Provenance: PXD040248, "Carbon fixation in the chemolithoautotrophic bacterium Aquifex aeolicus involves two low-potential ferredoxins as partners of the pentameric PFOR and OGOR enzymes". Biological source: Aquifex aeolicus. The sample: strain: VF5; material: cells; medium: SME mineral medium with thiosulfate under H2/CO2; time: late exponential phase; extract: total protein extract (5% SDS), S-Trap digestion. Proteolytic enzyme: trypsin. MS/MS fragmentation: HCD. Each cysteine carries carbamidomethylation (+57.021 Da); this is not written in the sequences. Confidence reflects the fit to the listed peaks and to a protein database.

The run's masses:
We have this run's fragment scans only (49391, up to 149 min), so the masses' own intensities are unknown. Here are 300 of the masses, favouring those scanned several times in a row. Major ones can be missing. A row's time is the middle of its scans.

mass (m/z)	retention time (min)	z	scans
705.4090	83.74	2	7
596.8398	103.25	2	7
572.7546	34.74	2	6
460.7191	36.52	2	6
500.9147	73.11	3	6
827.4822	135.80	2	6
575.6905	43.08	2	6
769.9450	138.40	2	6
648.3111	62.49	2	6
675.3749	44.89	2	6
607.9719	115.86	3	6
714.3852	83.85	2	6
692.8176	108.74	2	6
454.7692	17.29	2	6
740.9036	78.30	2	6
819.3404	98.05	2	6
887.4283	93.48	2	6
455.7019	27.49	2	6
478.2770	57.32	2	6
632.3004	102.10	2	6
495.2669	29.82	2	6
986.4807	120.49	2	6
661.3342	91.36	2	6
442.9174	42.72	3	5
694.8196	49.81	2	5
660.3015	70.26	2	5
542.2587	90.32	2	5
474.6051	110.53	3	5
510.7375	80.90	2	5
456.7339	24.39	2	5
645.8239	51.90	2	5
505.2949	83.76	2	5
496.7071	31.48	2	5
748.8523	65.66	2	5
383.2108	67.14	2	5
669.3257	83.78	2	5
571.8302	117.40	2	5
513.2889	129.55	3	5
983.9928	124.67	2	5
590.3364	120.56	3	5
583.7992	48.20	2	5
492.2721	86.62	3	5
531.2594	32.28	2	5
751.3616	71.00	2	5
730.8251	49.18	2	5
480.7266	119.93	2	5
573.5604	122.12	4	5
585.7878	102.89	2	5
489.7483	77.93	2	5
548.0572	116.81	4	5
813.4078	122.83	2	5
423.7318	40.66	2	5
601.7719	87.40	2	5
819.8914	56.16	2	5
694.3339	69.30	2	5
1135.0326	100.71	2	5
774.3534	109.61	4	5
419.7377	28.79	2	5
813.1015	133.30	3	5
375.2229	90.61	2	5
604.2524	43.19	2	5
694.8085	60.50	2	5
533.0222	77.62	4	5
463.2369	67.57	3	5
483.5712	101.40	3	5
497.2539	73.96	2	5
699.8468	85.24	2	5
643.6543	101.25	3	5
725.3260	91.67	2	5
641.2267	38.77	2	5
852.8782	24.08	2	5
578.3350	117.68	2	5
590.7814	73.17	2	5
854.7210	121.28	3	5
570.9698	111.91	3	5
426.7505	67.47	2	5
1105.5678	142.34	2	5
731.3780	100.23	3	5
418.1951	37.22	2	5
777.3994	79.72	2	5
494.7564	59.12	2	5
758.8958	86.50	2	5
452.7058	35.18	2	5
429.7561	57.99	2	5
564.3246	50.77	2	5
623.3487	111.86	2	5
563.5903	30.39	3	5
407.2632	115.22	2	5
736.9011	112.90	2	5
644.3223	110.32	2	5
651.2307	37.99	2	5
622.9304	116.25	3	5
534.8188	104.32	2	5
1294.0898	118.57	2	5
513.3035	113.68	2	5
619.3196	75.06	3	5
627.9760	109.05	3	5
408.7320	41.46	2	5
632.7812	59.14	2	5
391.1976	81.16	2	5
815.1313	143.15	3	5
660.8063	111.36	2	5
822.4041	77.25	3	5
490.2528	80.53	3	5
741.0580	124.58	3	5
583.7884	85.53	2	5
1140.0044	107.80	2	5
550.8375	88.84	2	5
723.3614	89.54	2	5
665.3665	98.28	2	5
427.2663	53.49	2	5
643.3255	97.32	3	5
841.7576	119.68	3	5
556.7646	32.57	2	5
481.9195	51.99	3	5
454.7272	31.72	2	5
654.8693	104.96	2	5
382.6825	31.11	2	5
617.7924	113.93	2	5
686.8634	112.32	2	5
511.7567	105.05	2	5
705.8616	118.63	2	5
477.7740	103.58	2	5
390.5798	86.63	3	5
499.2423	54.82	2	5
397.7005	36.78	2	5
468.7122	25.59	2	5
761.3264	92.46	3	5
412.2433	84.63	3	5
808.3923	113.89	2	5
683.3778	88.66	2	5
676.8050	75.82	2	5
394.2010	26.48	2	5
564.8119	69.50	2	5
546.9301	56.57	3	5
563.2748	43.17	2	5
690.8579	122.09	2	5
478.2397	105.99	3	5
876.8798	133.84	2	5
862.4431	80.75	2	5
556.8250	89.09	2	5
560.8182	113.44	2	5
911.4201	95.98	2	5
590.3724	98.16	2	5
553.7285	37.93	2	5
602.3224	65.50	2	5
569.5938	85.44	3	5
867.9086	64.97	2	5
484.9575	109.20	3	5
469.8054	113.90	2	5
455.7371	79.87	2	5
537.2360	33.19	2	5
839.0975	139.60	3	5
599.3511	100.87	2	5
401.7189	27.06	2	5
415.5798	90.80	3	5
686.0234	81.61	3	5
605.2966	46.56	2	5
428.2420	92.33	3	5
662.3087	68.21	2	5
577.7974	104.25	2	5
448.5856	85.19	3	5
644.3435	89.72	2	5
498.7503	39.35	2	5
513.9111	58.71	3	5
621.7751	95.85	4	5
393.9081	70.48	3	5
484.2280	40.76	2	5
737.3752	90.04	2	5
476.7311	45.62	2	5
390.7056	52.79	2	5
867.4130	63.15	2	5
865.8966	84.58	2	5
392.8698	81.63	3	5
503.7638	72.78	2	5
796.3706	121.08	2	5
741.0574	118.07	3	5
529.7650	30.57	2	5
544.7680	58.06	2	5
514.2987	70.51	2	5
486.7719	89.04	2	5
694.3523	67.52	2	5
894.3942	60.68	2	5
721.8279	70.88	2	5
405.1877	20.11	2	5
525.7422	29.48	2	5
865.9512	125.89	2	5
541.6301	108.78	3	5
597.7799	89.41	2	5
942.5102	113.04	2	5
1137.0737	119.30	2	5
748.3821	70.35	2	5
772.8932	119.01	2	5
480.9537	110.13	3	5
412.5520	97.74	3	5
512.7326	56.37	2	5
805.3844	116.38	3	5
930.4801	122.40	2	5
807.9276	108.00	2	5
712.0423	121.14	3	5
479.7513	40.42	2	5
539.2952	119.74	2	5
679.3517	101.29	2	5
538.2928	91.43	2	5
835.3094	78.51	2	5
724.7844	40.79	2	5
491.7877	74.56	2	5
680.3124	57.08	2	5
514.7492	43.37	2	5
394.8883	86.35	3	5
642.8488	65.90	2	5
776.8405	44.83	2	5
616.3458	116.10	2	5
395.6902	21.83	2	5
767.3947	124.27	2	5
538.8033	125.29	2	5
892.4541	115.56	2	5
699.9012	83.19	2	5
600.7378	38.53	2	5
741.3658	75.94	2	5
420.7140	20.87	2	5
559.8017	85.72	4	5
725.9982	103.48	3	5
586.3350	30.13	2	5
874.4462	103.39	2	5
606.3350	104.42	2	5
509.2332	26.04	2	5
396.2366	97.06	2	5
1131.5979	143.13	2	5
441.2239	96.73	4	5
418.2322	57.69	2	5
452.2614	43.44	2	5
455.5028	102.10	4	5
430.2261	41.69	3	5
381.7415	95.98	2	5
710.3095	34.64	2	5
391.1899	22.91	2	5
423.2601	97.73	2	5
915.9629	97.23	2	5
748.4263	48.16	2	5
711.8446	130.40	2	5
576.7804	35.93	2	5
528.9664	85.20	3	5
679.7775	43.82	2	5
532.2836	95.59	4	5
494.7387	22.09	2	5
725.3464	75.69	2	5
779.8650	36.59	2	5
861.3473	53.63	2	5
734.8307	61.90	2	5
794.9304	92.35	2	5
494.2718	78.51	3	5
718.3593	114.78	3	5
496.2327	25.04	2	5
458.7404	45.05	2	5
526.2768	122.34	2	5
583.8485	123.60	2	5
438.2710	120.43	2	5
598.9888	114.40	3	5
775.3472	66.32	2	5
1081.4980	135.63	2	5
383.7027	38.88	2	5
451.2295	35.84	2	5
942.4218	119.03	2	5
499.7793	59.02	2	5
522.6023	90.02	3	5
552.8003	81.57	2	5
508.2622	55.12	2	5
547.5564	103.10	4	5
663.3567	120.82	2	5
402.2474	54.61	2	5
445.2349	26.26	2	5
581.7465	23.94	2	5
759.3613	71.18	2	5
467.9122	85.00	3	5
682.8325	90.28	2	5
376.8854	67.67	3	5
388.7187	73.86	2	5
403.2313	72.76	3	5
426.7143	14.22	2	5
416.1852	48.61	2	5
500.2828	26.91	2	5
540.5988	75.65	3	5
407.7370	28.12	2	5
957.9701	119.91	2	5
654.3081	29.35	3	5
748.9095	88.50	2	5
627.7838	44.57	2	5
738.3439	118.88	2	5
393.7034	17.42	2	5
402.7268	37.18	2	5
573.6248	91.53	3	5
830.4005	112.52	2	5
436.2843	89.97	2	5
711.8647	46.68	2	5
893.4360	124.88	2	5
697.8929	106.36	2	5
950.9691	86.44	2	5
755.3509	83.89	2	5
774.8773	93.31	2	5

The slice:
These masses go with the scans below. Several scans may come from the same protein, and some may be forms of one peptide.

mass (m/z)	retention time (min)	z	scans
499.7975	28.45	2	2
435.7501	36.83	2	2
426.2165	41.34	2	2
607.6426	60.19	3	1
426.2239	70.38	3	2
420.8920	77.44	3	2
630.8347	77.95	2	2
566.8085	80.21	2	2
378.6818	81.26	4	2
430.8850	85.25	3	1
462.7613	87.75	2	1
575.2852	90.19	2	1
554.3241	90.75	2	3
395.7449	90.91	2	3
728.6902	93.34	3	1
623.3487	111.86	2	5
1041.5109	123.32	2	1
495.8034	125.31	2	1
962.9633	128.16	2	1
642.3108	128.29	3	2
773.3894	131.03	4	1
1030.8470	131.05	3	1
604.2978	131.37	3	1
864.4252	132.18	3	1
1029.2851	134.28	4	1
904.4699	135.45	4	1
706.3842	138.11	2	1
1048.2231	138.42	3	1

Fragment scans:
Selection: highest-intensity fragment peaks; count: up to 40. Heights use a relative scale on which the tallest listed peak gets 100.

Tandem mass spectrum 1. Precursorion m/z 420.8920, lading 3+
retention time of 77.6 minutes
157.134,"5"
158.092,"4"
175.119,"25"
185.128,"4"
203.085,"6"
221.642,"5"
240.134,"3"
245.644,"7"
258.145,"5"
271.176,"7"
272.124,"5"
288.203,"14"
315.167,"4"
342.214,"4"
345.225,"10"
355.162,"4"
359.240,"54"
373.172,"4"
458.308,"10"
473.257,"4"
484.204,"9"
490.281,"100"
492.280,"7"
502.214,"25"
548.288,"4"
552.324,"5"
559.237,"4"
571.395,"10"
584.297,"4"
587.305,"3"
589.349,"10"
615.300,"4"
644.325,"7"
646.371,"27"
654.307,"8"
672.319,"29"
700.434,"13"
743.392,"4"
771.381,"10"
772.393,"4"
Peak identities: y1+ 175.119, y2+ 288.203, y3+ 359.240, y4+ 490.281, y4++ 245.644, y5+ 589.349, y6+ 646.371, b2+ 258.145, b3+ 373.172, b4+ 502.214, b5+ 615.300, b6+ 672.319, y1-NH3+ 158.092, y2-NH3+ 271.176, y3-NH3+ 342.214, y4-NH3+ 473.257, b2-H2O+ 240.134, b3-H2O+ 355.162, b4-H2O+ 484.204, b6-H2O+ 654.307, a5+ 587.305, a6+ 644.325, int. AL-CO 157.134, int. AL 185.128, int. MA 203.085
Proposed sequence: KEDEIGVMALR (very high)
Protein: 4-hydroxy-tetrahydrodipicolinate reductase (dapB, O67061)
Likely co-fragmented peptide: AAELLGIR (2+), giving b3+ 272.124, y3+ 345.225, y4+ 458.308, y5+ 571.395, y6+ 700.434

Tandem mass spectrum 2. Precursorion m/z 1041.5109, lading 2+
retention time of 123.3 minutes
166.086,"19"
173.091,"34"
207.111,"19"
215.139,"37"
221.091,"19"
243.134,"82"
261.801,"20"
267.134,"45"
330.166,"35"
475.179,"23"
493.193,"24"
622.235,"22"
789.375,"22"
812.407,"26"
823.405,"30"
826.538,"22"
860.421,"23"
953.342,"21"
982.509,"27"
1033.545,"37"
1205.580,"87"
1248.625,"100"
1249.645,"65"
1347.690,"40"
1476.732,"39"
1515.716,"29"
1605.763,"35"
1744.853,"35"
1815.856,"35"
Peak identities: y1+ 166.086, y2+ 267.134, y9+ 1033.545, y11+ 1248.625, y12+ 1347.690, y13+ 1476.732, y14+ 1605.763, b2+ 243.134, b3+ 330.166, b10+ 1205.580, b14++ 823.405, b15+ 1744.853, b16+ 1815.856, y8-NH3+ 860.421, a2+ 215.139, int. AT 173.091, int. ESFE 493.193
Proposed sequence: LESFEEVSQRPQNTVATF (very high)
Protein: Valine--tRNA ligase (valS, O67411)

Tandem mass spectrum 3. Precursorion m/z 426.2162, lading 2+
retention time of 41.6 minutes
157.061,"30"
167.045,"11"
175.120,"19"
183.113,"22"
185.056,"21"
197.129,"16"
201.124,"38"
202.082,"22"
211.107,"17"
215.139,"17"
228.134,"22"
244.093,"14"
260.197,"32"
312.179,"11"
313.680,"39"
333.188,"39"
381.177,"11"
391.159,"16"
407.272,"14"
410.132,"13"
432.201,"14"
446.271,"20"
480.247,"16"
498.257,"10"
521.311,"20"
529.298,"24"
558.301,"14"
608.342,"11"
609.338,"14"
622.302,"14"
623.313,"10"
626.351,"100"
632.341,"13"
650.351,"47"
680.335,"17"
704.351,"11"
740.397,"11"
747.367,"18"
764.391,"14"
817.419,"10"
Peak identities: y2+ 260.197, y3+ 407.272, y4+ 521.311, y5+ 650.351, y6+ 764.391, b2+ 202.082, y5-H2O+ 632.341, y6-NH3+ 747.367, b2-NH3+ 185.056, int. ENF 391.159
Proposed sequence: SNENFLK (very high)
Protein: Valine--tRNA ligase (valS, O67411)

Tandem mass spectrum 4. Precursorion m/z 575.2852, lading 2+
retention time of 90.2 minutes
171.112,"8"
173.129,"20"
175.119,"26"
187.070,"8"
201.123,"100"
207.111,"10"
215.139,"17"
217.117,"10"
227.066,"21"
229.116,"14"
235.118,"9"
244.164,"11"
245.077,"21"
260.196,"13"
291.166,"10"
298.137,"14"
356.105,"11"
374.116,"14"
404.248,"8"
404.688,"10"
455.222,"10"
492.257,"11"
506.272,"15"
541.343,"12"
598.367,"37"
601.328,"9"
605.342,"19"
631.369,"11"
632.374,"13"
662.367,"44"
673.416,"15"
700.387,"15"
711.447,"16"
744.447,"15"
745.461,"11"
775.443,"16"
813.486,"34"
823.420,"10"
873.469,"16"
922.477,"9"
Peak identities: y1+ 175.119, y4+ 506.272, y5+ 605.342, y6+ 662.367, y7+ 775.443, b2+ 245.077, b3+ 374.116, y5-CH4SO+ 541.343, y6-CH4SO+ 598.367, y7-CH4SO+ 711.447, b2-H2O+ 227.066, b3-H2O+ 356.105
Proposed sequence: EDEIGVM(ox)ALR as its M+1 isotope (very high)
Protein: 4-hydroxy-tetrahydrodipicolinate reductase (dapB, O67061)

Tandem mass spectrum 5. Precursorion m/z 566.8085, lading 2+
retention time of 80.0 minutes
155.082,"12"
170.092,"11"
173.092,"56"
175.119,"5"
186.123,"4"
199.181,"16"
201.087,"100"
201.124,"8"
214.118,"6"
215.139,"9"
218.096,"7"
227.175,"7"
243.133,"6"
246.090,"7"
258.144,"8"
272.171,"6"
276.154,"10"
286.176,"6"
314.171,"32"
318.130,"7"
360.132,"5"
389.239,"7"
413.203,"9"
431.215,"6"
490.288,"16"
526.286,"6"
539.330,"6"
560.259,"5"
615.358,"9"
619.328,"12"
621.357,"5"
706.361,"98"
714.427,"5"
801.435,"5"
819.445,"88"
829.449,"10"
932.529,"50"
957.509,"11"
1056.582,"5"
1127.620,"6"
Peak identities: y2+ 276.154, y3+ 389.239, y4+ 490.288, y5+ 619.328, y6+ 706.361, y7+ 819.445, y8+ 932.529, b2+ 201.087, b3+ 314.171, y2-H2O+ 258.144, y7-H2O+ 801.435, a2+ 173.092, a3+ 286.176, int. IL-CO 199.181, int. LS 201.124, int. TL 215.139, int. IL 227.175, int. EI 243.133, int. SET 318.130, int. LSET 431.215
Proposed sequence: AEILSETLEK (very high)
Protein: 4-hydroxy-tetrahydrodipicolinate reductase (dapB, O67061)

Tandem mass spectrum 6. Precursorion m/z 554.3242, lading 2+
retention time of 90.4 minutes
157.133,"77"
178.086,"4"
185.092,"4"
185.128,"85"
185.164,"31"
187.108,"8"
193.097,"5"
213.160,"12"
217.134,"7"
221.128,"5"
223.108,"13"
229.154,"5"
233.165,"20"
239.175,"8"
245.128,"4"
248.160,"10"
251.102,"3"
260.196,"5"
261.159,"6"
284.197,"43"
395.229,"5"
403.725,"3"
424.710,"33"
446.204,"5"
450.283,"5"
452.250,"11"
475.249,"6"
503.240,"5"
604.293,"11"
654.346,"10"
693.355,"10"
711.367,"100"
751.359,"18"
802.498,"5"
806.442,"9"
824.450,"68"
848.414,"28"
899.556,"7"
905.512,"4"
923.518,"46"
Peak identities: y2+ 248.160, y3+ 395.229, y4+ 452.250, y6+ 654.346, y7+ 711.367, y8+ 824.450, y9+ 923.518, b2+ 185.128, b3+ 284.197, y7-H2O+ 693.355, y8-H2O+ 806.442, y8-H2O++ 403.725, y9-H2O+ 905.512, a2+ 157.133, int. IV-CO 185.164, int. IV 213.160
Proposed sequence: AIVIGTTGFTK (very high)
Protein: 4-hydroxy-tetrahydrodipicolinate reductase (dapB, O67061)

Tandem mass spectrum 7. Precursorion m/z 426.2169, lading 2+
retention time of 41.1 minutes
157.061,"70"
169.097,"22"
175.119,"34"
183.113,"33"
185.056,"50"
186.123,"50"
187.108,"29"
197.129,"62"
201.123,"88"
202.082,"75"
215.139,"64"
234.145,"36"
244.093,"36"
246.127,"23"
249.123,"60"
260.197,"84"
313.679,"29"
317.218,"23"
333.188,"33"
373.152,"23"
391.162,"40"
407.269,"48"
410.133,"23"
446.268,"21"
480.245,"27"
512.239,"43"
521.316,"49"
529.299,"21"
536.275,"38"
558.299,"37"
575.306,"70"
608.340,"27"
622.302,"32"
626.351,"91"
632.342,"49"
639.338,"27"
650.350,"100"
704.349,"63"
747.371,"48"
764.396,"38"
Same precursor as scan 3. The peaks in common include scan 3's b2+, y2+, y3+, y4+, y5+ and y6+.
Peak identities: y2+ 260.197, y3+ 407.269, y4+ 521.316, y5+ 650.350, y6+ 764.396, b2+ 202.082, y5-H2O+ 632.342, y6-NH3+ 747.371, b2-NH3+ 185.056, int. ENF-H2O 373.152, int. ENF 391.162
Proposed sequence: SNENFLK (very high)
Protein: Valine--tRNA ligase (valS, O67411)

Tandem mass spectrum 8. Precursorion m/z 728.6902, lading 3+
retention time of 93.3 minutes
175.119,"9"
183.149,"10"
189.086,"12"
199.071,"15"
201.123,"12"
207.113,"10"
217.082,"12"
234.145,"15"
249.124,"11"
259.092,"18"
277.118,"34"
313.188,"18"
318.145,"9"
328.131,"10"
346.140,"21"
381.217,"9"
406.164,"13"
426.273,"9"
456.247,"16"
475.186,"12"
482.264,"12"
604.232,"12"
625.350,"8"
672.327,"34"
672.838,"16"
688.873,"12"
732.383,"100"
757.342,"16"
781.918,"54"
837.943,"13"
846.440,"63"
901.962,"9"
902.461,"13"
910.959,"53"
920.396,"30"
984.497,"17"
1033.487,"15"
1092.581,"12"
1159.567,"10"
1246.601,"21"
Peak identities: y2+ 234.145, y3+ 381.217, y4+ 482.264, y10+ 1092.581, y12++ 688.873, y13++ 732.383, y14++ 781.918, y15++ 846.440, y16++ 910.959, y17++ 984.497, b2+ 217.082, y16-H2O++ 901.962, y16-NH3++ 902.461, b2-H2O+ 199.071, b3-H2O+ 346.140, b4-H2O+ 475.186, b5-H2O+ 604.232, a2+ 189.086, int. TV 201.123, int. TF 249.124, int. EE 259.092, int. FE 277.118, int. FEE 406.164
Proposed sequence: ESFEEVSQRPQNTVATFSK (very high)
Protein: Valine--tRNA ligase (valS, O67411)

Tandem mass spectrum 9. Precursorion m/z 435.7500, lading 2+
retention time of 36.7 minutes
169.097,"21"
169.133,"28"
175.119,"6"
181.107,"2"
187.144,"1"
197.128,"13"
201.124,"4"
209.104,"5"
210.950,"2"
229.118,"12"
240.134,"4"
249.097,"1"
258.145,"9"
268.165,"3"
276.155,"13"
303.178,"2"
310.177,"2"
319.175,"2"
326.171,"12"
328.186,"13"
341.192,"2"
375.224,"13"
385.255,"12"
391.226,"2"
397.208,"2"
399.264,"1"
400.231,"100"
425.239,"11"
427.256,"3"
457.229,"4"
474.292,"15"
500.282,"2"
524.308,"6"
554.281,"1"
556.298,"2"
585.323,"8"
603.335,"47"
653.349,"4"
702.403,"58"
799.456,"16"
Peak identities: y2+ 276.155, y3+ 375.224, y4+ 474.292, y5+ 603.335, y6+ 702.403, y7+ 799.456, y7++ 400.231, b2+ 169.097, b3+ 268.165, b4+ 397.208, y2-H2O+ 258.145, y5-H2O+ 585.323, y7-H2O++ 391.226, int. PV-CO 169.133, int. PV 197.128, int. VE-CO 201.124, int. VE 229.118, int. VEV-H2O 310.177, int. PVE 326.171, int. VEV 328.186, int. PVEV 425.239, int. VEVV 427.256, int. EVVE 457.229, int. PVEVV 524.308, int. PVEVVE 653.349
Proposed sequence: APVEVVEK (very high)
Protein: Valine--tRNA ligase (valS, O67411)

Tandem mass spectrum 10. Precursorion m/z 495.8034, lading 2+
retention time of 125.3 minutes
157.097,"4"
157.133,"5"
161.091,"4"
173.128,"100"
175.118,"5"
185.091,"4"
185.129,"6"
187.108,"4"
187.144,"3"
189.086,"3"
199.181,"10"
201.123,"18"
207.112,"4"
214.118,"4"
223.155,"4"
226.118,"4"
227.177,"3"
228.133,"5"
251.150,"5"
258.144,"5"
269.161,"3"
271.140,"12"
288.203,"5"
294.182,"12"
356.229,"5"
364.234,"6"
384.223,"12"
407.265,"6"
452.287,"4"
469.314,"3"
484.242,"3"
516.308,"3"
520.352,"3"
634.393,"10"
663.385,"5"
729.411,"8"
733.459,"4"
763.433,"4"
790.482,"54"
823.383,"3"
Peak identities: y2+ 294.182, y3+ 407.265, y4+ 520.352, y5+ 634.393, y6+ 733.459, y7+ 790.482, y8++ 452.287, b2+ 201.123, b3+ 258.144, a2+ 173.128, int. GV 157.097, int. LL-CO 199.181, int. VN 214.118, int. LL 227.177, int. NL 228.133, int. GVN 271.140, int. LGVN 384.223
Proposed sequence: SLGVNLLFK (very high)
Protein: 4-hydroxy-tetrahydrodipicolinate reductase (dapB, O67061)

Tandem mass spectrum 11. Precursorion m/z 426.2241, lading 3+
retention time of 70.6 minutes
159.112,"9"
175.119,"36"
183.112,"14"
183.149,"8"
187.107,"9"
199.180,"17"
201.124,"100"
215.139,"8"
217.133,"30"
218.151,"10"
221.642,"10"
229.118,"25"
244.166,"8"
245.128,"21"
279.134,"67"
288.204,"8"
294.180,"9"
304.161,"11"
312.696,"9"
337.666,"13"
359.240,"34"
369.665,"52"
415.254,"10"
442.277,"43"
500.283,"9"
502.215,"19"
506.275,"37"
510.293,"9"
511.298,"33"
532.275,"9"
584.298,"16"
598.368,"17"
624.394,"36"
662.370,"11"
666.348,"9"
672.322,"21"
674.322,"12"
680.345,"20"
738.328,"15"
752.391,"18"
Compared with scan 1, the neutral mass is about 16.00 Da heavier. Shared peaks include that scan's b4+, b6+, y1+, y2+ and y3+. Moved by the same mass: that scan's y4+ to 506.275, y6+ to 662.370.
Peak identities: y1+ 175.119, y2+ 288.204, y3+ 359.240, y4+ 506.275, y6+ 662.370, b4+ 502.215, b6+ 672.322, y4-CH4SO+ 442.277, y4-NH3++ 245.128, y6-CH4SO+ 598.368
Proposed sequence: KEDEIGVM(ox)ALR (very high)
Protein: 4-hydroxy-tetrahydrodipicolinate reductase (dapB, O67061)

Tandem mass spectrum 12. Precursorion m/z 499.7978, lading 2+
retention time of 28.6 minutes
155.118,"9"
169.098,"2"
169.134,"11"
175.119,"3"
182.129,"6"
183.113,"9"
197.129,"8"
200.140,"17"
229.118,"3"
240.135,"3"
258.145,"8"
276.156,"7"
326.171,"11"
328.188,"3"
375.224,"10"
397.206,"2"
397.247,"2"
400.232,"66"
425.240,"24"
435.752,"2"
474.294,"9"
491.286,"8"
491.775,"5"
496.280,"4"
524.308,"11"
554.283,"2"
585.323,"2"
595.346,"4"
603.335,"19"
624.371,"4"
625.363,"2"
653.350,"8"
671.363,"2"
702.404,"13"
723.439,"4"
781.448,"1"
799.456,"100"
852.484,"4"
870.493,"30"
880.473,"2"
Relative to scan 9, this peptide measures about 128.10 Da heavier. Recurring here: scan 9's y2+, y3+, y4+, y5+, y6+, y7+ and y7++.
Peak identities: y2+ 276.156, y3+ 375.224, y4+ 474.294, y5+ 603.335, y6+ 702.404, y7+ 799.456, y7++ 400.232, y8+ 870.493, y8++ 435.752, b2+ 200.140, b6+ 624.371, b7+ 723.439, b8+ 852.484, y2-H2O+ 258.145, y5-H2O+ 585.323, y7-H2O+ 781.448, b2-H2O+ 182.129, b2-NH3+ 183.113, precursor-NH3++ 491.286, int. AP 169.098, int. PV-CO 169.134, int. PV 197.129, int. VE 229.118, int. PVE 326.171, int. VEV 328.188, int. APVE 397.206, int. PVEV 425.240, int. PVEVV 524.308, int. PVEVVE 653.350
Proposed sequence: KAPVEVVEK (very high)
Protein: Valine--tRNA ligase (valS, O67411)

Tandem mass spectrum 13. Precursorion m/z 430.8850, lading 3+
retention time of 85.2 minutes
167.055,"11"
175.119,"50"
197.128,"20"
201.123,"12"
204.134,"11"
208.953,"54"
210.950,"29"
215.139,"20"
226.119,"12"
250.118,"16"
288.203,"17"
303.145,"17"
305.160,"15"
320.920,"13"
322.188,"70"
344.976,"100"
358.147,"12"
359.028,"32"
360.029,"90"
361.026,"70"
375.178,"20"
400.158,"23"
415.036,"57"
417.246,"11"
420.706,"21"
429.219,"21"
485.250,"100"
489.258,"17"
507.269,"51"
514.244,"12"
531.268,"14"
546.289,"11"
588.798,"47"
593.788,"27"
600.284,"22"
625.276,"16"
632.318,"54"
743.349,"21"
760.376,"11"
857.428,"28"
Peak identities: none
Proposed sequence: no peptide assigned

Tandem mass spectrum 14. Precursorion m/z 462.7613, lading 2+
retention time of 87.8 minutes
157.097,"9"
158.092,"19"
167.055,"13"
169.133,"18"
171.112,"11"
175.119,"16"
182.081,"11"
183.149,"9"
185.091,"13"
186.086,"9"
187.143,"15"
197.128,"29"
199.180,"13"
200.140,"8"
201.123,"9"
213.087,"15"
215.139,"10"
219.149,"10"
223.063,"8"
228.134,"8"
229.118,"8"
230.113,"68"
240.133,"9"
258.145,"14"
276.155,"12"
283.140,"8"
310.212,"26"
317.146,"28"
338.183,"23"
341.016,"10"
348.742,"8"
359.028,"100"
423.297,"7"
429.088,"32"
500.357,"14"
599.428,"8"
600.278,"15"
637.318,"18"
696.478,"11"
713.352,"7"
Peak identities: y2+ 230.113, y3+ 317.146, b2+ 186.086, b3+ 283.140, y2-NH3+ 213.087, a2+ 158.092, int. PVL 310.212, int. PVLL 423.297
Proposed sequence: NAPVLLSPN (high)
Protein: 4-hydroxy-tetrahydrodipicolinate reductase (dapB, O67061)

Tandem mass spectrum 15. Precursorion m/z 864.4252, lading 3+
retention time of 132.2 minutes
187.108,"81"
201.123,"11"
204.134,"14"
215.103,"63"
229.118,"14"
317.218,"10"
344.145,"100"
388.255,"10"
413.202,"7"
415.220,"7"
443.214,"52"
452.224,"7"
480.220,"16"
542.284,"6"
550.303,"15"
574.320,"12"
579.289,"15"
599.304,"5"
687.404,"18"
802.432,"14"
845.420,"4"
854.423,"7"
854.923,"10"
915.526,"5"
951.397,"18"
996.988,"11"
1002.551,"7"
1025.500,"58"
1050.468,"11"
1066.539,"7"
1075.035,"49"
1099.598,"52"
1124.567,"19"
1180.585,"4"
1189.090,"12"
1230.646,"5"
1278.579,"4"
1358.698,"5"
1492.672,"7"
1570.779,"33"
Peak identities: y2+ 204.134, y3+ 317.218, y4+ 388.255, y6+ 574.320, y7+ 687.404, y8+ 802.432, y10+ 1002.551, y11+ 1099.598, y11++ 550.303, y13+ 1358.698, y15+ 1570.779, y16++ 854.423, y19++ 996.988, y20++ 1025.500, y21++ 1075.035, y22++ 1124.567, y23++ 1189.090, b2+ 215.103, b3+ 344.145, b4+ 443.214, b5+ 542.284, b6+ 599.304, b14+ 1492.672, y16-H2O++ 845.420, y23-NH3++ 1180.585, a2+ 187.108, a4+ 415.220, int. SI 201.123, int. VE 229.118, int. PSID 413.202, y16++ isotope 854.923
Proposed sequence: DVEVVGGVEHPDCVPSIDLGEALGK (very high)
Protein: 4-hydroxy-tetrahydrodipicolinate reductase (dapB, O67061)

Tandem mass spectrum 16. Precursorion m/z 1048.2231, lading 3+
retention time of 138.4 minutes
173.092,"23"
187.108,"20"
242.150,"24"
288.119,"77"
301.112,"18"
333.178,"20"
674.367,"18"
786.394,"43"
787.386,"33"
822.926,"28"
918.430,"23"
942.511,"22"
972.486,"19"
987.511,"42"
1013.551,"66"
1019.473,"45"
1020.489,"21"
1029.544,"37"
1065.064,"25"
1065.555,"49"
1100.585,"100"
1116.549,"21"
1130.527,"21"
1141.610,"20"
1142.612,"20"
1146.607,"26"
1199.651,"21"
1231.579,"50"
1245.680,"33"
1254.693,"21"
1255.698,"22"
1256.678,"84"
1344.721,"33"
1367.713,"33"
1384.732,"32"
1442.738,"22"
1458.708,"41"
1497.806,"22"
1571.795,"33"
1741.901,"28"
Peak identities: y3+ 333.178, y6+ 674.367, y9+ 1013.551, y10+ 1100.585, y11+ 1199.651, y12+ 1256.678, y13+ 1384.732, y14+ 1497.806, b10+ 1146.607, b11+ 1245.680, b12+ 1344.721, b15++ 822.926, b20++ 1065.064, y13-NH3+ 1367.713, int. VS 187.108, int. LQ 242.150, int. GNE 301.112
Proposed sequence: EVDYTKPTVLVVGNELQGVSPEIVEIADK as its M+1 isotope (high)
Protein: tRNA (guanosine(18)-2'-O)-methyltransferase (trmH, O67577)

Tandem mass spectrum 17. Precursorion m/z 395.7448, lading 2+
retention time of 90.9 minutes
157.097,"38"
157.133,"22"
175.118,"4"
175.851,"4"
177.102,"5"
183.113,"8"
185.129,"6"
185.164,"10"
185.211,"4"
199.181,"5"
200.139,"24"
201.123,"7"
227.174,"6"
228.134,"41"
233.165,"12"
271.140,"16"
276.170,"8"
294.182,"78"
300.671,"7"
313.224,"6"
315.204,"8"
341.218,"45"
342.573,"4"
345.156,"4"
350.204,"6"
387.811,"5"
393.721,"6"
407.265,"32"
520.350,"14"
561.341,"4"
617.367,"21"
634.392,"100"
Against scan 10, this peptide measures about 200.12 Da lighter. The peaks in common include scan 10's y2+, y3+, y4+ and y5+.
Peak identities: y2+ 294.182, y3+ 407.265, y4+ 520.350, y5+ 634.392, b2+ 157.097, b3+ 271.140, y2-H2O+ 276.170, y5-NH3+ 617.367, int. LL-CO 199.181, int. NL-CO 200.139, int. LL 227.174, int. NL 228.134, int. NLL 341.218
Proposed sequence: GVNLLFK (high)
Protein: 4-hydroxy-tetrahydrodipicolinate reductase (dapB, O67061)

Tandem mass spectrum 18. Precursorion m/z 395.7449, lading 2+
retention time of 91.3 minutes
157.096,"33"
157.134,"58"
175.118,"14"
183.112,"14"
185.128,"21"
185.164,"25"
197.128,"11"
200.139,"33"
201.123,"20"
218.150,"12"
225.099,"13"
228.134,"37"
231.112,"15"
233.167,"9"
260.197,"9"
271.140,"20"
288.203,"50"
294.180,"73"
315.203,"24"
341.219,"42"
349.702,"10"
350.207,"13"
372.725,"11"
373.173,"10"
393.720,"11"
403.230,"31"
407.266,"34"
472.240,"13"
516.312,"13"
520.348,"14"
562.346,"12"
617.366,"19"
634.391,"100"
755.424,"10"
The same precursor as scan 17 and at about the same time. Shared peaks include scan 17's b2+, b3+, y2+, y3+, y4+ and y5+.
Peak identities: y2+ 294.180, y3+ 407.266, y4+ 520.348, y5+ 634.391, b2+ 157.096, b3+ 271.140, y5-NH3+ 617.366, int. NLL 341.219
Proposed sequence: GVNLLFK (high)
Protein: 4-hydroxy-tetrahydrodipicolinate reductase (dapB, O67061)

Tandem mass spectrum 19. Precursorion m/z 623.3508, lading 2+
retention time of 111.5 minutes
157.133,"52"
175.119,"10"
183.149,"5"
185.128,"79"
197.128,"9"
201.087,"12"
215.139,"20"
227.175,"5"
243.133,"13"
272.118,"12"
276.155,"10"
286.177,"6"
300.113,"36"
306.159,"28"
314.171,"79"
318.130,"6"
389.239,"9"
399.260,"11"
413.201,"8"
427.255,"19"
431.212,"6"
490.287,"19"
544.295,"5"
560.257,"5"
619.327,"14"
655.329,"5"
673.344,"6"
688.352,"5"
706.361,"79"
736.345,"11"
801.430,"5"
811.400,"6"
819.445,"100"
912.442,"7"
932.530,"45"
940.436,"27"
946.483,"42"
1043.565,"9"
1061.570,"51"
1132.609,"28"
Compared with scan 5, the neutral mass is about 113.08 Da heavier. Shared peaks include scan 5's y2+, y3+, y4+, y5+, y6+, y7+ and y8+. Moved by the same mass: that scan's b2+ to 314.171 (b3+ here), b3+ to 427.255 (b4+ here).
Peak identities: y2+ 276.155, y3+ 389.239, y4+ 490.287, y5+ 619.327, y6+ 706.361, y7+ 819.445, y8+ 932.530, y9+ 1061.570, y10+ 1132.609, b2+ 185.128, b3+ 314.171, b4+ 427.255, y6-H2O+ 688.352, y7-H2O+ 801.430, y9-H2O+ 1043.565, a2+ 157.133, a3+ 286.177, a4+ 399.260, int. TL-H2O 197.128, int. AE 201.087, int. TL 215.139, int. IL 227.175, int. EI 243.133, int. SET 318.130, int. LSET 431.212
Proposed sequence: LAEILSETLEK (very high)
Protein: 4-hydroxy-tetrahydrodipicolinate reductase (dapB, O67061)

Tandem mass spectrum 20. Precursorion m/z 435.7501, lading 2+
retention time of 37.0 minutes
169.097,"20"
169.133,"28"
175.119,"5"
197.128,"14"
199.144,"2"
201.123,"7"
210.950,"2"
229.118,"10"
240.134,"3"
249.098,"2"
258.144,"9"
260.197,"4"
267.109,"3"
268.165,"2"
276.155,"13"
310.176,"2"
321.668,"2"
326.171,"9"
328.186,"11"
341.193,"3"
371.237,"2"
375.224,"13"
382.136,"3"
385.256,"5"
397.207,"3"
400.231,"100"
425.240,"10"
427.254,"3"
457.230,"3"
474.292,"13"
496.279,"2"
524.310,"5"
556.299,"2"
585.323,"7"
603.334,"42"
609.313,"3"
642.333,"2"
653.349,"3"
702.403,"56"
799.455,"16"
The same precursor as scan 9 and at about the same time. Recurring here: that scan's b4+, y2+, y3+, y4+, y5+, y6+, y7+ and y7++.
Peak identities: y2+ 276.155, y3+ 375.224, y4+ 474.292, y5+ 603.334, y6+ 702.403, y7+ 799.455, y7++ 400.231, b2+ 169.097, b3+ 268.165, b4+ 397.207, b5+ 496.279, y2-H2O+ 258.144, y5-H2O+ 585.323, int. PV-CO 169.133, int. PV 197.128, int. VV 199.144, int. VE-CO 201.123, int. VE 229.118, int. VEV-H2O 310.176, int. PVE 326.171, int. VEV 328.186, int. PVEV 425.240, int. VEVV 427.254, int. EVVE 457.230, int. PVEVV 524.310, int. PVEVVE 653.349
Proposed sequence: APVEVVEK (very high)
Protein: Valine--tRNA ligase (valS, O67411)

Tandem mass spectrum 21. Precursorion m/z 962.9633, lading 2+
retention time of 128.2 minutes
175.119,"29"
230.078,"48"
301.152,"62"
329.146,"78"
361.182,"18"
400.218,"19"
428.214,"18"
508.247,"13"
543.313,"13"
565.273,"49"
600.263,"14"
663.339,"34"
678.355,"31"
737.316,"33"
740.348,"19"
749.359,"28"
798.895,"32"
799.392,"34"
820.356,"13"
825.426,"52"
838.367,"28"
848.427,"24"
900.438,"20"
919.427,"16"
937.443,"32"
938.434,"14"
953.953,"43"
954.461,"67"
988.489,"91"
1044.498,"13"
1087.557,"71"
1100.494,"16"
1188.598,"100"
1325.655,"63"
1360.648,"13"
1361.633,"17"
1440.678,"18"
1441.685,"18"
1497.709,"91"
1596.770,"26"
Peak identities: y1+ 175.119, y3+ 361.182, y4+ 508.247, y5+ 565.273, y6+ 678.355, y7+ 825.426, y8+ 988.489, y9+ 1087.557, y10+ 1188.598, y11+ 1325.655, y11++ 663.339, y12+ 1440.678, y13+ 1497.709, y13++ 749.359, y14+ 1596.770, y14++ 798.895, y15++ 848.427, b3+ 230.078, b4+ 329.146, b5+ 428.214, b7+ 600.263, b8+ 737.316, b9+ 838.367, b10+ 937.443, b11+ 1100.494, b13+ 1360.648, y13-H2O++ 740.348, b9-H2O+ 820.356, b10-H2O+ 919.427, a4+ 301.152, a5+ 400.218, precursor-H2O++ 953.953, precursor-NH3++ 954.461, y14++ isotope 799.392, y12+ isotope 1441.685
Proposed sequence: GGDVVGDHTVYFLGFGER (very high)
Protein: 4-hydroxy-tetrahydrodipicolinate reductase (dapB, O67061)

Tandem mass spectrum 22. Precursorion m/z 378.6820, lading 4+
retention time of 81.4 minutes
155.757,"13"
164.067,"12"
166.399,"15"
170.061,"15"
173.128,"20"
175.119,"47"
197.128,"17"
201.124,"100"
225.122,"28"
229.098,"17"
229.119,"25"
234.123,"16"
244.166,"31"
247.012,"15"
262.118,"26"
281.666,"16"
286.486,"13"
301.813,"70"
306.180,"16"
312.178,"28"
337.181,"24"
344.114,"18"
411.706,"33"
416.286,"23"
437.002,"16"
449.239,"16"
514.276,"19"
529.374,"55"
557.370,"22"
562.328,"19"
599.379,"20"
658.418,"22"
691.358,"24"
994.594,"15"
Peak identities: y1+ 175.119, y2+ 312.178, y3+ 449.239, y3++ 225.122, y4+ 562.328, y4++ 281.666, y5+ 691.358, y6++ 411.706, b2+ 262.118, y5-H2O++ 337.181, a2+ 234.123
Proposed sequence: NFDAEIMEIHHR (very high)
Protein: 4-hydroxy-tetrahydrodipicolinate reductase (dapB, O67061)

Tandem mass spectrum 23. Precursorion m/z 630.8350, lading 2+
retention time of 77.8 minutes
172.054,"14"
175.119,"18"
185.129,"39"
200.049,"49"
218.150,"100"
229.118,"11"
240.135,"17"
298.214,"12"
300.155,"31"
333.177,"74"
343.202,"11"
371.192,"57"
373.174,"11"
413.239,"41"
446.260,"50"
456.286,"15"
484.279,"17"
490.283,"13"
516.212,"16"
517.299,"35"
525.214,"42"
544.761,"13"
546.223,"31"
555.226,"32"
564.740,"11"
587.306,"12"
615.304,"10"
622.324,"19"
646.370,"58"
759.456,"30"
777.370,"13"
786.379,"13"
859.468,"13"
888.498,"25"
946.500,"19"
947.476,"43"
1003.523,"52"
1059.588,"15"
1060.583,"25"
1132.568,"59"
The same neutral mass as scan 1, in a different charge state and at about the same time. The peaks in common include scan 1's b3+, b5+, y1+, y4+ and y6+.
Peak identities: y1+ 175.119, y4+ 490.283, y6+ 646.370, y7+ 759.456, y8+ 888.498, y9+ 1003.523, y10+ 1132.568, b3+ 373.174, b5+ 615.304, b2-H2O+ 240.135, a5+ 587.306, precursor-NH3++ 622.324, int. EIG 300.155
Proposed sequence: KEDEIGVMALR (very high)
Protein: 4-hydroxy-tetrahydrodipicolinate reductase (dapB, O67061)

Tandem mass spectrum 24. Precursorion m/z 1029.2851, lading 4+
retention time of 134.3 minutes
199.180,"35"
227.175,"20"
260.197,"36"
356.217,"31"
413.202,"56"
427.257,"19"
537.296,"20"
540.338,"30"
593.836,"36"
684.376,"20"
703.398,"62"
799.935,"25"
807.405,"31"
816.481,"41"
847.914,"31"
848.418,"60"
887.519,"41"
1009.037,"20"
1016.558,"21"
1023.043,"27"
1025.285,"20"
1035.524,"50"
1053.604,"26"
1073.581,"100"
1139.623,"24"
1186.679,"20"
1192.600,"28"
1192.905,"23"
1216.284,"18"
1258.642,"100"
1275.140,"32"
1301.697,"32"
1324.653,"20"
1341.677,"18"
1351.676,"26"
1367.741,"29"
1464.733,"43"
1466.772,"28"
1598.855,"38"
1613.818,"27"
Peak identities: y2+ 260.197, y6+ 703.398, y7+ 816.481, y8+ 887.519, y9+ 1016.558, y10+ 1073.581, y10++ 537.296, y11++ 593.836, y12+ 1301.697, y15+ 1598.855, y15++ 799.935, y19++ 1035.524, y24++ 1275.140, y25++ 1324.653, b2+ 227.175, b3+ 356.217, b5+ 540.338, b10+ 1139.623, b12+ 1367.741, b12++ 684.376, b19++ 1023.043, b23++ 1258.642, b27++ 1464.733, b25-H2O++ 1341.677, a2+ 199.180, int. PSID 413.202, int. IELA 427.257
Proposed sequence: IIELALQDKDVEVVGGVEHPDCVPSIDLGEALGKEELK (high)
Protein: 4-hydroxy-tetrahydrodipicolinate reductase (dapB, O67061)

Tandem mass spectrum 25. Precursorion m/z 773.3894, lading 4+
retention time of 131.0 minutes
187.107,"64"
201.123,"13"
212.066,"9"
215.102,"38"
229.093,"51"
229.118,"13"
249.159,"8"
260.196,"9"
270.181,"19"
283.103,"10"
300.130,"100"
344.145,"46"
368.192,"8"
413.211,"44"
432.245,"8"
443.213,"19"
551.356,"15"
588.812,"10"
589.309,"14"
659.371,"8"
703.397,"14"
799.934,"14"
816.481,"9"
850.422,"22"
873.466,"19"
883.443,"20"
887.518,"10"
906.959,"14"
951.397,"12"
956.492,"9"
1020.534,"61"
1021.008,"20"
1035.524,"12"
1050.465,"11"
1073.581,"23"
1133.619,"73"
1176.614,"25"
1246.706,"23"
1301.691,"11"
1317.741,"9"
Against scan 15, this peptide measures about 499.27 Da heavier. The peaks in common include scan 15's b2+, b3+ and b4+. Moved by the same mass: scan 15's y2+ to 703.397 (y6+ here), y3+ to 816.481 (y7+ here), y4+ to 887.518 (y8+ here), y6+ to 1073.581 (y10+ here), y8+ to 1301.691 (y12+ here).
Peak identities: y2+ 260.196, y6+ 703.397, y7+ 816.481, y8+ 887.518, y10+ 1073.581, y12+ 1301.691, y15++ 799.934, y19++ 1035.524, y24+++ 850.422, y25+++ 883.443, b2+ 215.102, b3+ 344.145, b4+ 443.213, a2+ 187.107
Proposed sequence: DVEVVGGVEHPDCVPSIDLGEALGKEELK (high)
Protein: 4-hydroxy-tetrahydrodipicolinate reductase (dapB, O67061)

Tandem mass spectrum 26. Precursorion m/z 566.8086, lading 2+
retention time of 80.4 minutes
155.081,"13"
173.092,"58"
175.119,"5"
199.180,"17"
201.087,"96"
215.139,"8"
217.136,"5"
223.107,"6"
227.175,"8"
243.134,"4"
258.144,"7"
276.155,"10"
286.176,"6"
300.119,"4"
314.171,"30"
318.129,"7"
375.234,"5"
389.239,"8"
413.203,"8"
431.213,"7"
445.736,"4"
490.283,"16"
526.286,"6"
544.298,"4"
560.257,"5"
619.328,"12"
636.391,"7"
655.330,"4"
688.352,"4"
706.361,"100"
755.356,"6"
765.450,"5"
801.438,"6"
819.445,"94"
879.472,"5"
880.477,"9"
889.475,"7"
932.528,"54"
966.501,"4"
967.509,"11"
The same precursor as scan 5 and at about the same time. The peaks in common include that scan's b3+, y2+, y3+, y4+, y5+, y6+, y7+ and y8+.
Peak identities: y2+ 276.155, y3+ 389.239, y4+ 490.283, y5+ 619.328, y6+ 706.361, y7+ 819.445, y8+ 932.528, b2+ 201.087, b3+ 314.171, y2-H2O+ 258.144, y6-H2O+ 688.352, y7-H2O+ 801.438, a2+ 173.092, a3+ 286.176, int. IL-CO 199.180, int. TL 215.139, int. IL 227.175, int. EI 243.134, int. SET-H2O 300.119, int. SET 318.129, int. LSET 431.213
Proposed sequence: AEILSETLEK (very high)
Protein: 4-hydroxy-tetrahydrodipicolinate reductase (dapB, O67061)

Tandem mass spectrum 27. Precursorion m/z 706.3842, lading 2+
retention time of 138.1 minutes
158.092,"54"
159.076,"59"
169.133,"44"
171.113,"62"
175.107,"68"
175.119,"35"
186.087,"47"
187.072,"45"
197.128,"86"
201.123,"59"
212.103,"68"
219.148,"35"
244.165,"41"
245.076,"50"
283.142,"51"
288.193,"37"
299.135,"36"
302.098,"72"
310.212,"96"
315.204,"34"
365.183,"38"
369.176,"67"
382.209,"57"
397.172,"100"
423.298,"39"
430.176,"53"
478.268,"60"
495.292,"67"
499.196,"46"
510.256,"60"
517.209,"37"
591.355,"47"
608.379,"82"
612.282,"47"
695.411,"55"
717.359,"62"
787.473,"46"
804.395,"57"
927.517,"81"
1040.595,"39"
Against scan 14, this peptide measures about 487.25 Da heavier. Recurring here: scan 14's b2+ and b3+. Shifted by that mass: scan 14's y2+ to 717.359 (y7+ here), y3+ to 804.395 (y8+ here).
Peak identities: y2+ 175.107, y3+ 288.193, y7+ 717.359, y8+ 804.395, b2+ 186.087, b3+ 283.142, b4+ 382.209, b5+ 495.292, b6+ 608.379, b7+ 695.411, b4-NH3+ 365.183, b5-NH3+ 478.268, b6-NH3+ 591.355, a2+ 158.092, int. SPN 299.135, int. PVL 310.212, int. PVLL 423.298, int. SPNM 430.176
Proposed sequence: NAPVLLSPNMSLGV (very high)
Protein: 4-hydroxy-tetrahydrodipicolinate reductase (dapB, O67061)

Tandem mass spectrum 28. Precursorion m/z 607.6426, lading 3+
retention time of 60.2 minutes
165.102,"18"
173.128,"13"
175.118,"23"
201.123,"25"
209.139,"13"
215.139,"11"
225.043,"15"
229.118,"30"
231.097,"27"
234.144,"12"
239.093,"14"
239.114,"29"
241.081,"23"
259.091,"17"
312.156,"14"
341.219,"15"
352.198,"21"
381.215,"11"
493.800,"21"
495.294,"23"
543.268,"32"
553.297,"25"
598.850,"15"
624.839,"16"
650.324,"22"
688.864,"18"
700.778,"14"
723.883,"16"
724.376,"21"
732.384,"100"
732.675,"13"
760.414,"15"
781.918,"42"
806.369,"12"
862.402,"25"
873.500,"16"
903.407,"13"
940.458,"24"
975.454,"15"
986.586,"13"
Against scan 8, this peptide measures about 363.14 Da lighter. The peaks in common include that scan's y2+, y3+, y12++, y13++ and y14++.
Peak identities: y2+ 234.144, y3+ 381.215, y5+ 553.297, y11++ 624.839, y12++ 688.864, y13++ 732.384, y14++ 781.918, b2+ 259.091, b2-H2O+ 241.081, a2+ 231.097
Proposed sequence: EEVSQRPQNTVATFSK (high)
Protein: Valine--tRNA ligase (valS, O67411)

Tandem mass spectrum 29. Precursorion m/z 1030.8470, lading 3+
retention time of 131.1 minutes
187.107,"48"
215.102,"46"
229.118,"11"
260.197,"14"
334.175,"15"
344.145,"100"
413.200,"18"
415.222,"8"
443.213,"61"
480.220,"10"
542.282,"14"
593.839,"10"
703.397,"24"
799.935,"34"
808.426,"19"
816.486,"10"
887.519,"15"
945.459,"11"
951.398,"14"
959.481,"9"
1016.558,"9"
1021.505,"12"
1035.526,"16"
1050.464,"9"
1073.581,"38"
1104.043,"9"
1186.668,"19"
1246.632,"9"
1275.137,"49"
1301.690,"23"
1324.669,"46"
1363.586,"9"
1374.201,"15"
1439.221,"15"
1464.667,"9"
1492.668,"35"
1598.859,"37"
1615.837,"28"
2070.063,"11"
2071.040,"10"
Same neutral mass as scan 25, in a different charge state and at about the same time. Recurring here: that scan's y2+, y6+, y7+, y8+, y10+, y12+, y15++ and y19++.
Peak identities: y2+ 260.197, y6+ 703.397, y7+ 816.486, y8+ 887.519, y9+ 1016.558, y10+ 1073.581, y11+ 1186.668, y11++ 593.839, y12+ 1301.690, y15+ 1598.859, y15++ 799.935, y19+ 2070.063, y19++ 1035.526, y20++ 1104.043, y23++ 1246.632, y24++ 1275.137, y25++ 1324.669, y26++ 1374.201, y27+++ 959.481, b2+ 215.102, b3+ 344.145, b4+ 443.213, b5+ 542.282, b10+ 1021.505, b14+ 1492.668, a2+ 187.107, a4+ 415.222, int. VE 229.118, int. PSID 413.200
Proposed sequence: DVEVVGGVEHPDCVPSIDLGEALGKEELK (very high)
Protein: 4-hydroxy-tetrahydrodipicolinate reductase (dapB, O67061)

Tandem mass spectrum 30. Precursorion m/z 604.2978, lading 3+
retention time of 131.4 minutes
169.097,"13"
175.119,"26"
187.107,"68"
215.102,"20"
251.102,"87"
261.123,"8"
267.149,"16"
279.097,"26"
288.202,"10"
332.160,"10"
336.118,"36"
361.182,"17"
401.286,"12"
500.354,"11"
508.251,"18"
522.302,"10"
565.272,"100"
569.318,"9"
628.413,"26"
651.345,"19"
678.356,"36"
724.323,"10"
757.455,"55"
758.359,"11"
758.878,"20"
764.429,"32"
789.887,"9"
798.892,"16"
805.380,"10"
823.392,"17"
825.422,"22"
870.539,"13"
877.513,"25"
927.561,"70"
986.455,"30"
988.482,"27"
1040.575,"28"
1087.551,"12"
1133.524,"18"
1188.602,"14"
Compared with scan 21, the neutral mass is about 114.04 Da lighter. Shared peaks include that scan's y4+, y5+, y6+, y7+, y8+, y9+, y10+ and y14++. Shifted by that mass: that scan's b4+ to 215.102 (b2+ here), b9+ to 724.323 (b7+ here), b10+ to 823.392 (b8+ here), b11+ to 986.455 (b9+ here).
Peak identities: y1+ 175.119, y3+ 361.182, y4+ 508.251, y5+ 565.272, y6+ 678.356, y7+ 825.422, y8+ 988.482, y9+ 1087.551, y10+ 1188.602, y14++ 798.892, b2+ 215.102, b7+ 724.323, b8+ 823.392, b9+ 986.455, b10+ 1133.524, y14-H2O++ 789.887, b8-H2O+ 805.380, a2+ 187.107
Proposed sequence: DVVGDHTVYFLGFGER (very high)
Protein: 4-hydroxy-tetrahydrodipicolinate reductase (dapB, O67061)

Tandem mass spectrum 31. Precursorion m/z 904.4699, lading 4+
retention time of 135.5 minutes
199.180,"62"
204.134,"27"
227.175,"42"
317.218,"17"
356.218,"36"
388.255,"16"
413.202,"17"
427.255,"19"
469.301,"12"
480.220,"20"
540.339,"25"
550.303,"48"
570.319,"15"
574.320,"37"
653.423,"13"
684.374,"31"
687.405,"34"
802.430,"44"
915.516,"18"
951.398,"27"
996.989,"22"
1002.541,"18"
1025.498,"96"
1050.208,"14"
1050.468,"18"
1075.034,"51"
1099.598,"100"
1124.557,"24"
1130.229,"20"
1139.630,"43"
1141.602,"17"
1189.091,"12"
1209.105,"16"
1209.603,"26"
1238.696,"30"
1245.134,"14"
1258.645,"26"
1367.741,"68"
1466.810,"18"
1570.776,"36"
Relative to scan 24, this peptide measures about 499.26 Da lighter. The peaks in common include scan 24's b2+, b3+, b5+, b10+, b12+, b12++ and b23++. Shifted by that mass: that scan's y6+ to 204.134 (y2+ here), y7+ to 317.218 (y3+ here), y8+ to 388.255 (y4+ here), y10+ to 574.320 (y6+ here), y12+ to 802.430 (y8+ here).
Peak identities: y2+ 204.134, y3+ 317.218, y4+ 388.255, y6+ 574.320, y7+ 687.405, y8+ 802.430, y9+ 915.516, y10+ 1002.541, y11+ 1099.598, y11++ 550.303, y15+ 1570.776, y19++ 996.989, y20++ 1025.498, y21++ 1075.034, y22++ 1124.557, y23++ 1189.091, y32+++ 1130.229, b2+ 227.175, b3+ 356.218, b4+ 469.301, b5+ 540.339, b6+ 653.423, b10+ 1139.630, b10++ 570.319, b11+ 1238.696, b12+ 1367.741, b12++ 684.374, b13+ 1466.810, b22++ 1209.105, b23++ 1258.645, a2+ 199.180, int. PSID 413.202, int. IELA 427.255, b22++ isotope 1209.603
Proposed sequence: IIELALQDKDVEVVGGVEHPDCVPSIDLGEALGK (very high)
Protein: 4-hydroxy-tetrahydrodipicolinate reductase (dapB, O67061)

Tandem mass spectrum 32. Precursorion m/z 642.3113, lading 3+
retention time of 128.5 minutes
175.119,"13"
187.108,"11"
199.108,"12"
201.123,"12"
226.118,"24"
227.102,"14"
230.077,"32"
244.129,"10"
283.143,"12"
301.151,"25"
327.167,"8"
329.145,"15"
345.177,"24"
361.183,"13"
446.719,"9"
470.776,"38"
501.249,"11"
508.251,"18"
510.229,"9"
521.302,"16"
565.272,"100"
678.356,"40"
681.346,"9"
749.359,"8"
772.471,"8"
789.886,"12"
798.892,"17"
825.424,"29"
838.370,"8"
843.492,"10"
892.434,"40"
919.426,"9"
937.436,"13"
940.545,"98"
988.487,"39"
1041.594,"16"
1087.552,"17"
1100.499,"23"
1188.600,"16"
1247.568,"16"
The same neutral mass as scan 21, at another charge and at about the same time. Shared peaks include scan 21's y5+, y6+, y7+, y8+, y9+, y10+, y13++ and y14++.
Peak identities: y1+ 175.119, y3+ 361.183, y4+ 508.251, y5+ 565.272, y5++ 283.143, y6+ 678.356, y7+ 825.424, y8+ 988.487, y9+ 1087.552, y10+ 1188.600, y13++ 749.359, y14++ 798.892, b3+ 230.077, b4+ 329.145, b9+ 838.370, b10+ 937.436, b11+ 1100.499, b12+ 1247.568, y14-H2O++ 789.886, b10-H2O+ 919.426, a4+ 301.151, int. TV 201.123
Proposed sequence: GGDVVGDHTVYFLGFGER (very high)
Protein: 4-hydroxy-tetrahydrodipicolinate reductase (dapB, O67061)

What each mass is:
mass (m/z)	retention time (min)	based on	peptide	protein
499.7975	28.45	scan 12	KAPVEVVEK	valS
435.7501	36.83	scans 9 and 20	APVEVVEK	valS
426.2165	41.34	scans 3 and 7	SNENFLK	valS
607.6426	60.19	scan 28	EEVSQRPQNTVATFSK	valS
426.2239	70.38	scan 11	KEDEIGVM(ox)ALR	dapB
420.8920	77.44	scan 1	KEDEIGVMALR	dapB
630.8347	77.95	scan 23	KEDEIGVMALR	dapB
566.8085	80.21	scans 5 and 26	AEILSETLEK	dapB
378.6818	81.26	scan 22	NFDAEIMEIHHR	dapB
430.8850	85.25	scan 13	not assigned	-
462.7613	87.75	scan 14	NAPVLLSPN	dapB
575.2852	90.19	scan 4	EDEIGVM(ox)ALR as its M+1 isotope	dapB
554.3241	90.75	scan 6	AIVIGTTGFTK	dapB
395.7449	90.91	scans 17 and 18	GVNLLFK	dapB
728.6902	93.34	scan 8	ESFEEVSQRPQNTVATFSK	valS
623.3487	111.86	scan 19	LAEILSETLEK	dapB
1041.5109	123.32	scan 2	LESFEEVSQRPQNTVATF	valS
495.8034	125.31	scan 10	SLGVNLLFK	dapB
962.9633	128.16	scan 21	GGDVVGDHTVYFLGFGER	dapB
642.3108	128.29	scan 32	GGDVVGDHTVYFLGFGER	dapB
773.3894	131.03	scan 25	DVEVVGGVEHPDCVPSIDLGEALGKEELK	dapB
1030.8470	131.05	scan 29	DVEVVGGVEHPDCVPSIDLGEALGKEELK	dapB
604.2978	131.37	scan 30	DVVGDHTVYFLGFGER	dapB
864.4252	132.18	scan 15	DVEVVGGVEHPDCVPSIDLGEALGK	dapB
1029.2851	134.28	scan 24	IIELALQDKDVEVVGGVEHPDCVPSIDLGEALGKEELK	dapB
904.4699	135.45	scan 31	IIELALQDKDVEVVGGVEHPDCVPSIDLGEALGK	dapB
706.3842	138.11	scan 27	NAPVLLSPNMSLGV	dapB
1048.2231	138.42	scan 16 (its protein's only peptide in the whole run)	EVDYTKPTVLVVGNELQGVSPEIVEIADK as its M+1 isotope	trmH (rests on one peptide)

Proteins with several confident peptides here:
- Scans 1, 4, 5, 6, 10, 11, 14, 15, 17, 18, 19, 21, 22, 23, 24, 25, 26, 27, 29, 30, 31 and 32: 16 peptides of 4-hydroxy-tetrahydrodipicolinate reductase (dapB, O67061). These scans cover residues 18-55, 96-106, 118-136, 149-160, 173-183 and 197-225 of its 265 residues.
- Scans 2, 3, 7, 8, 9, 12, 20 and 28: 6 peptides of Valine--tRNA ligase (valS, O67411). These scans cover residues 1067-1086 and 1126-1141 of its 1165 residues.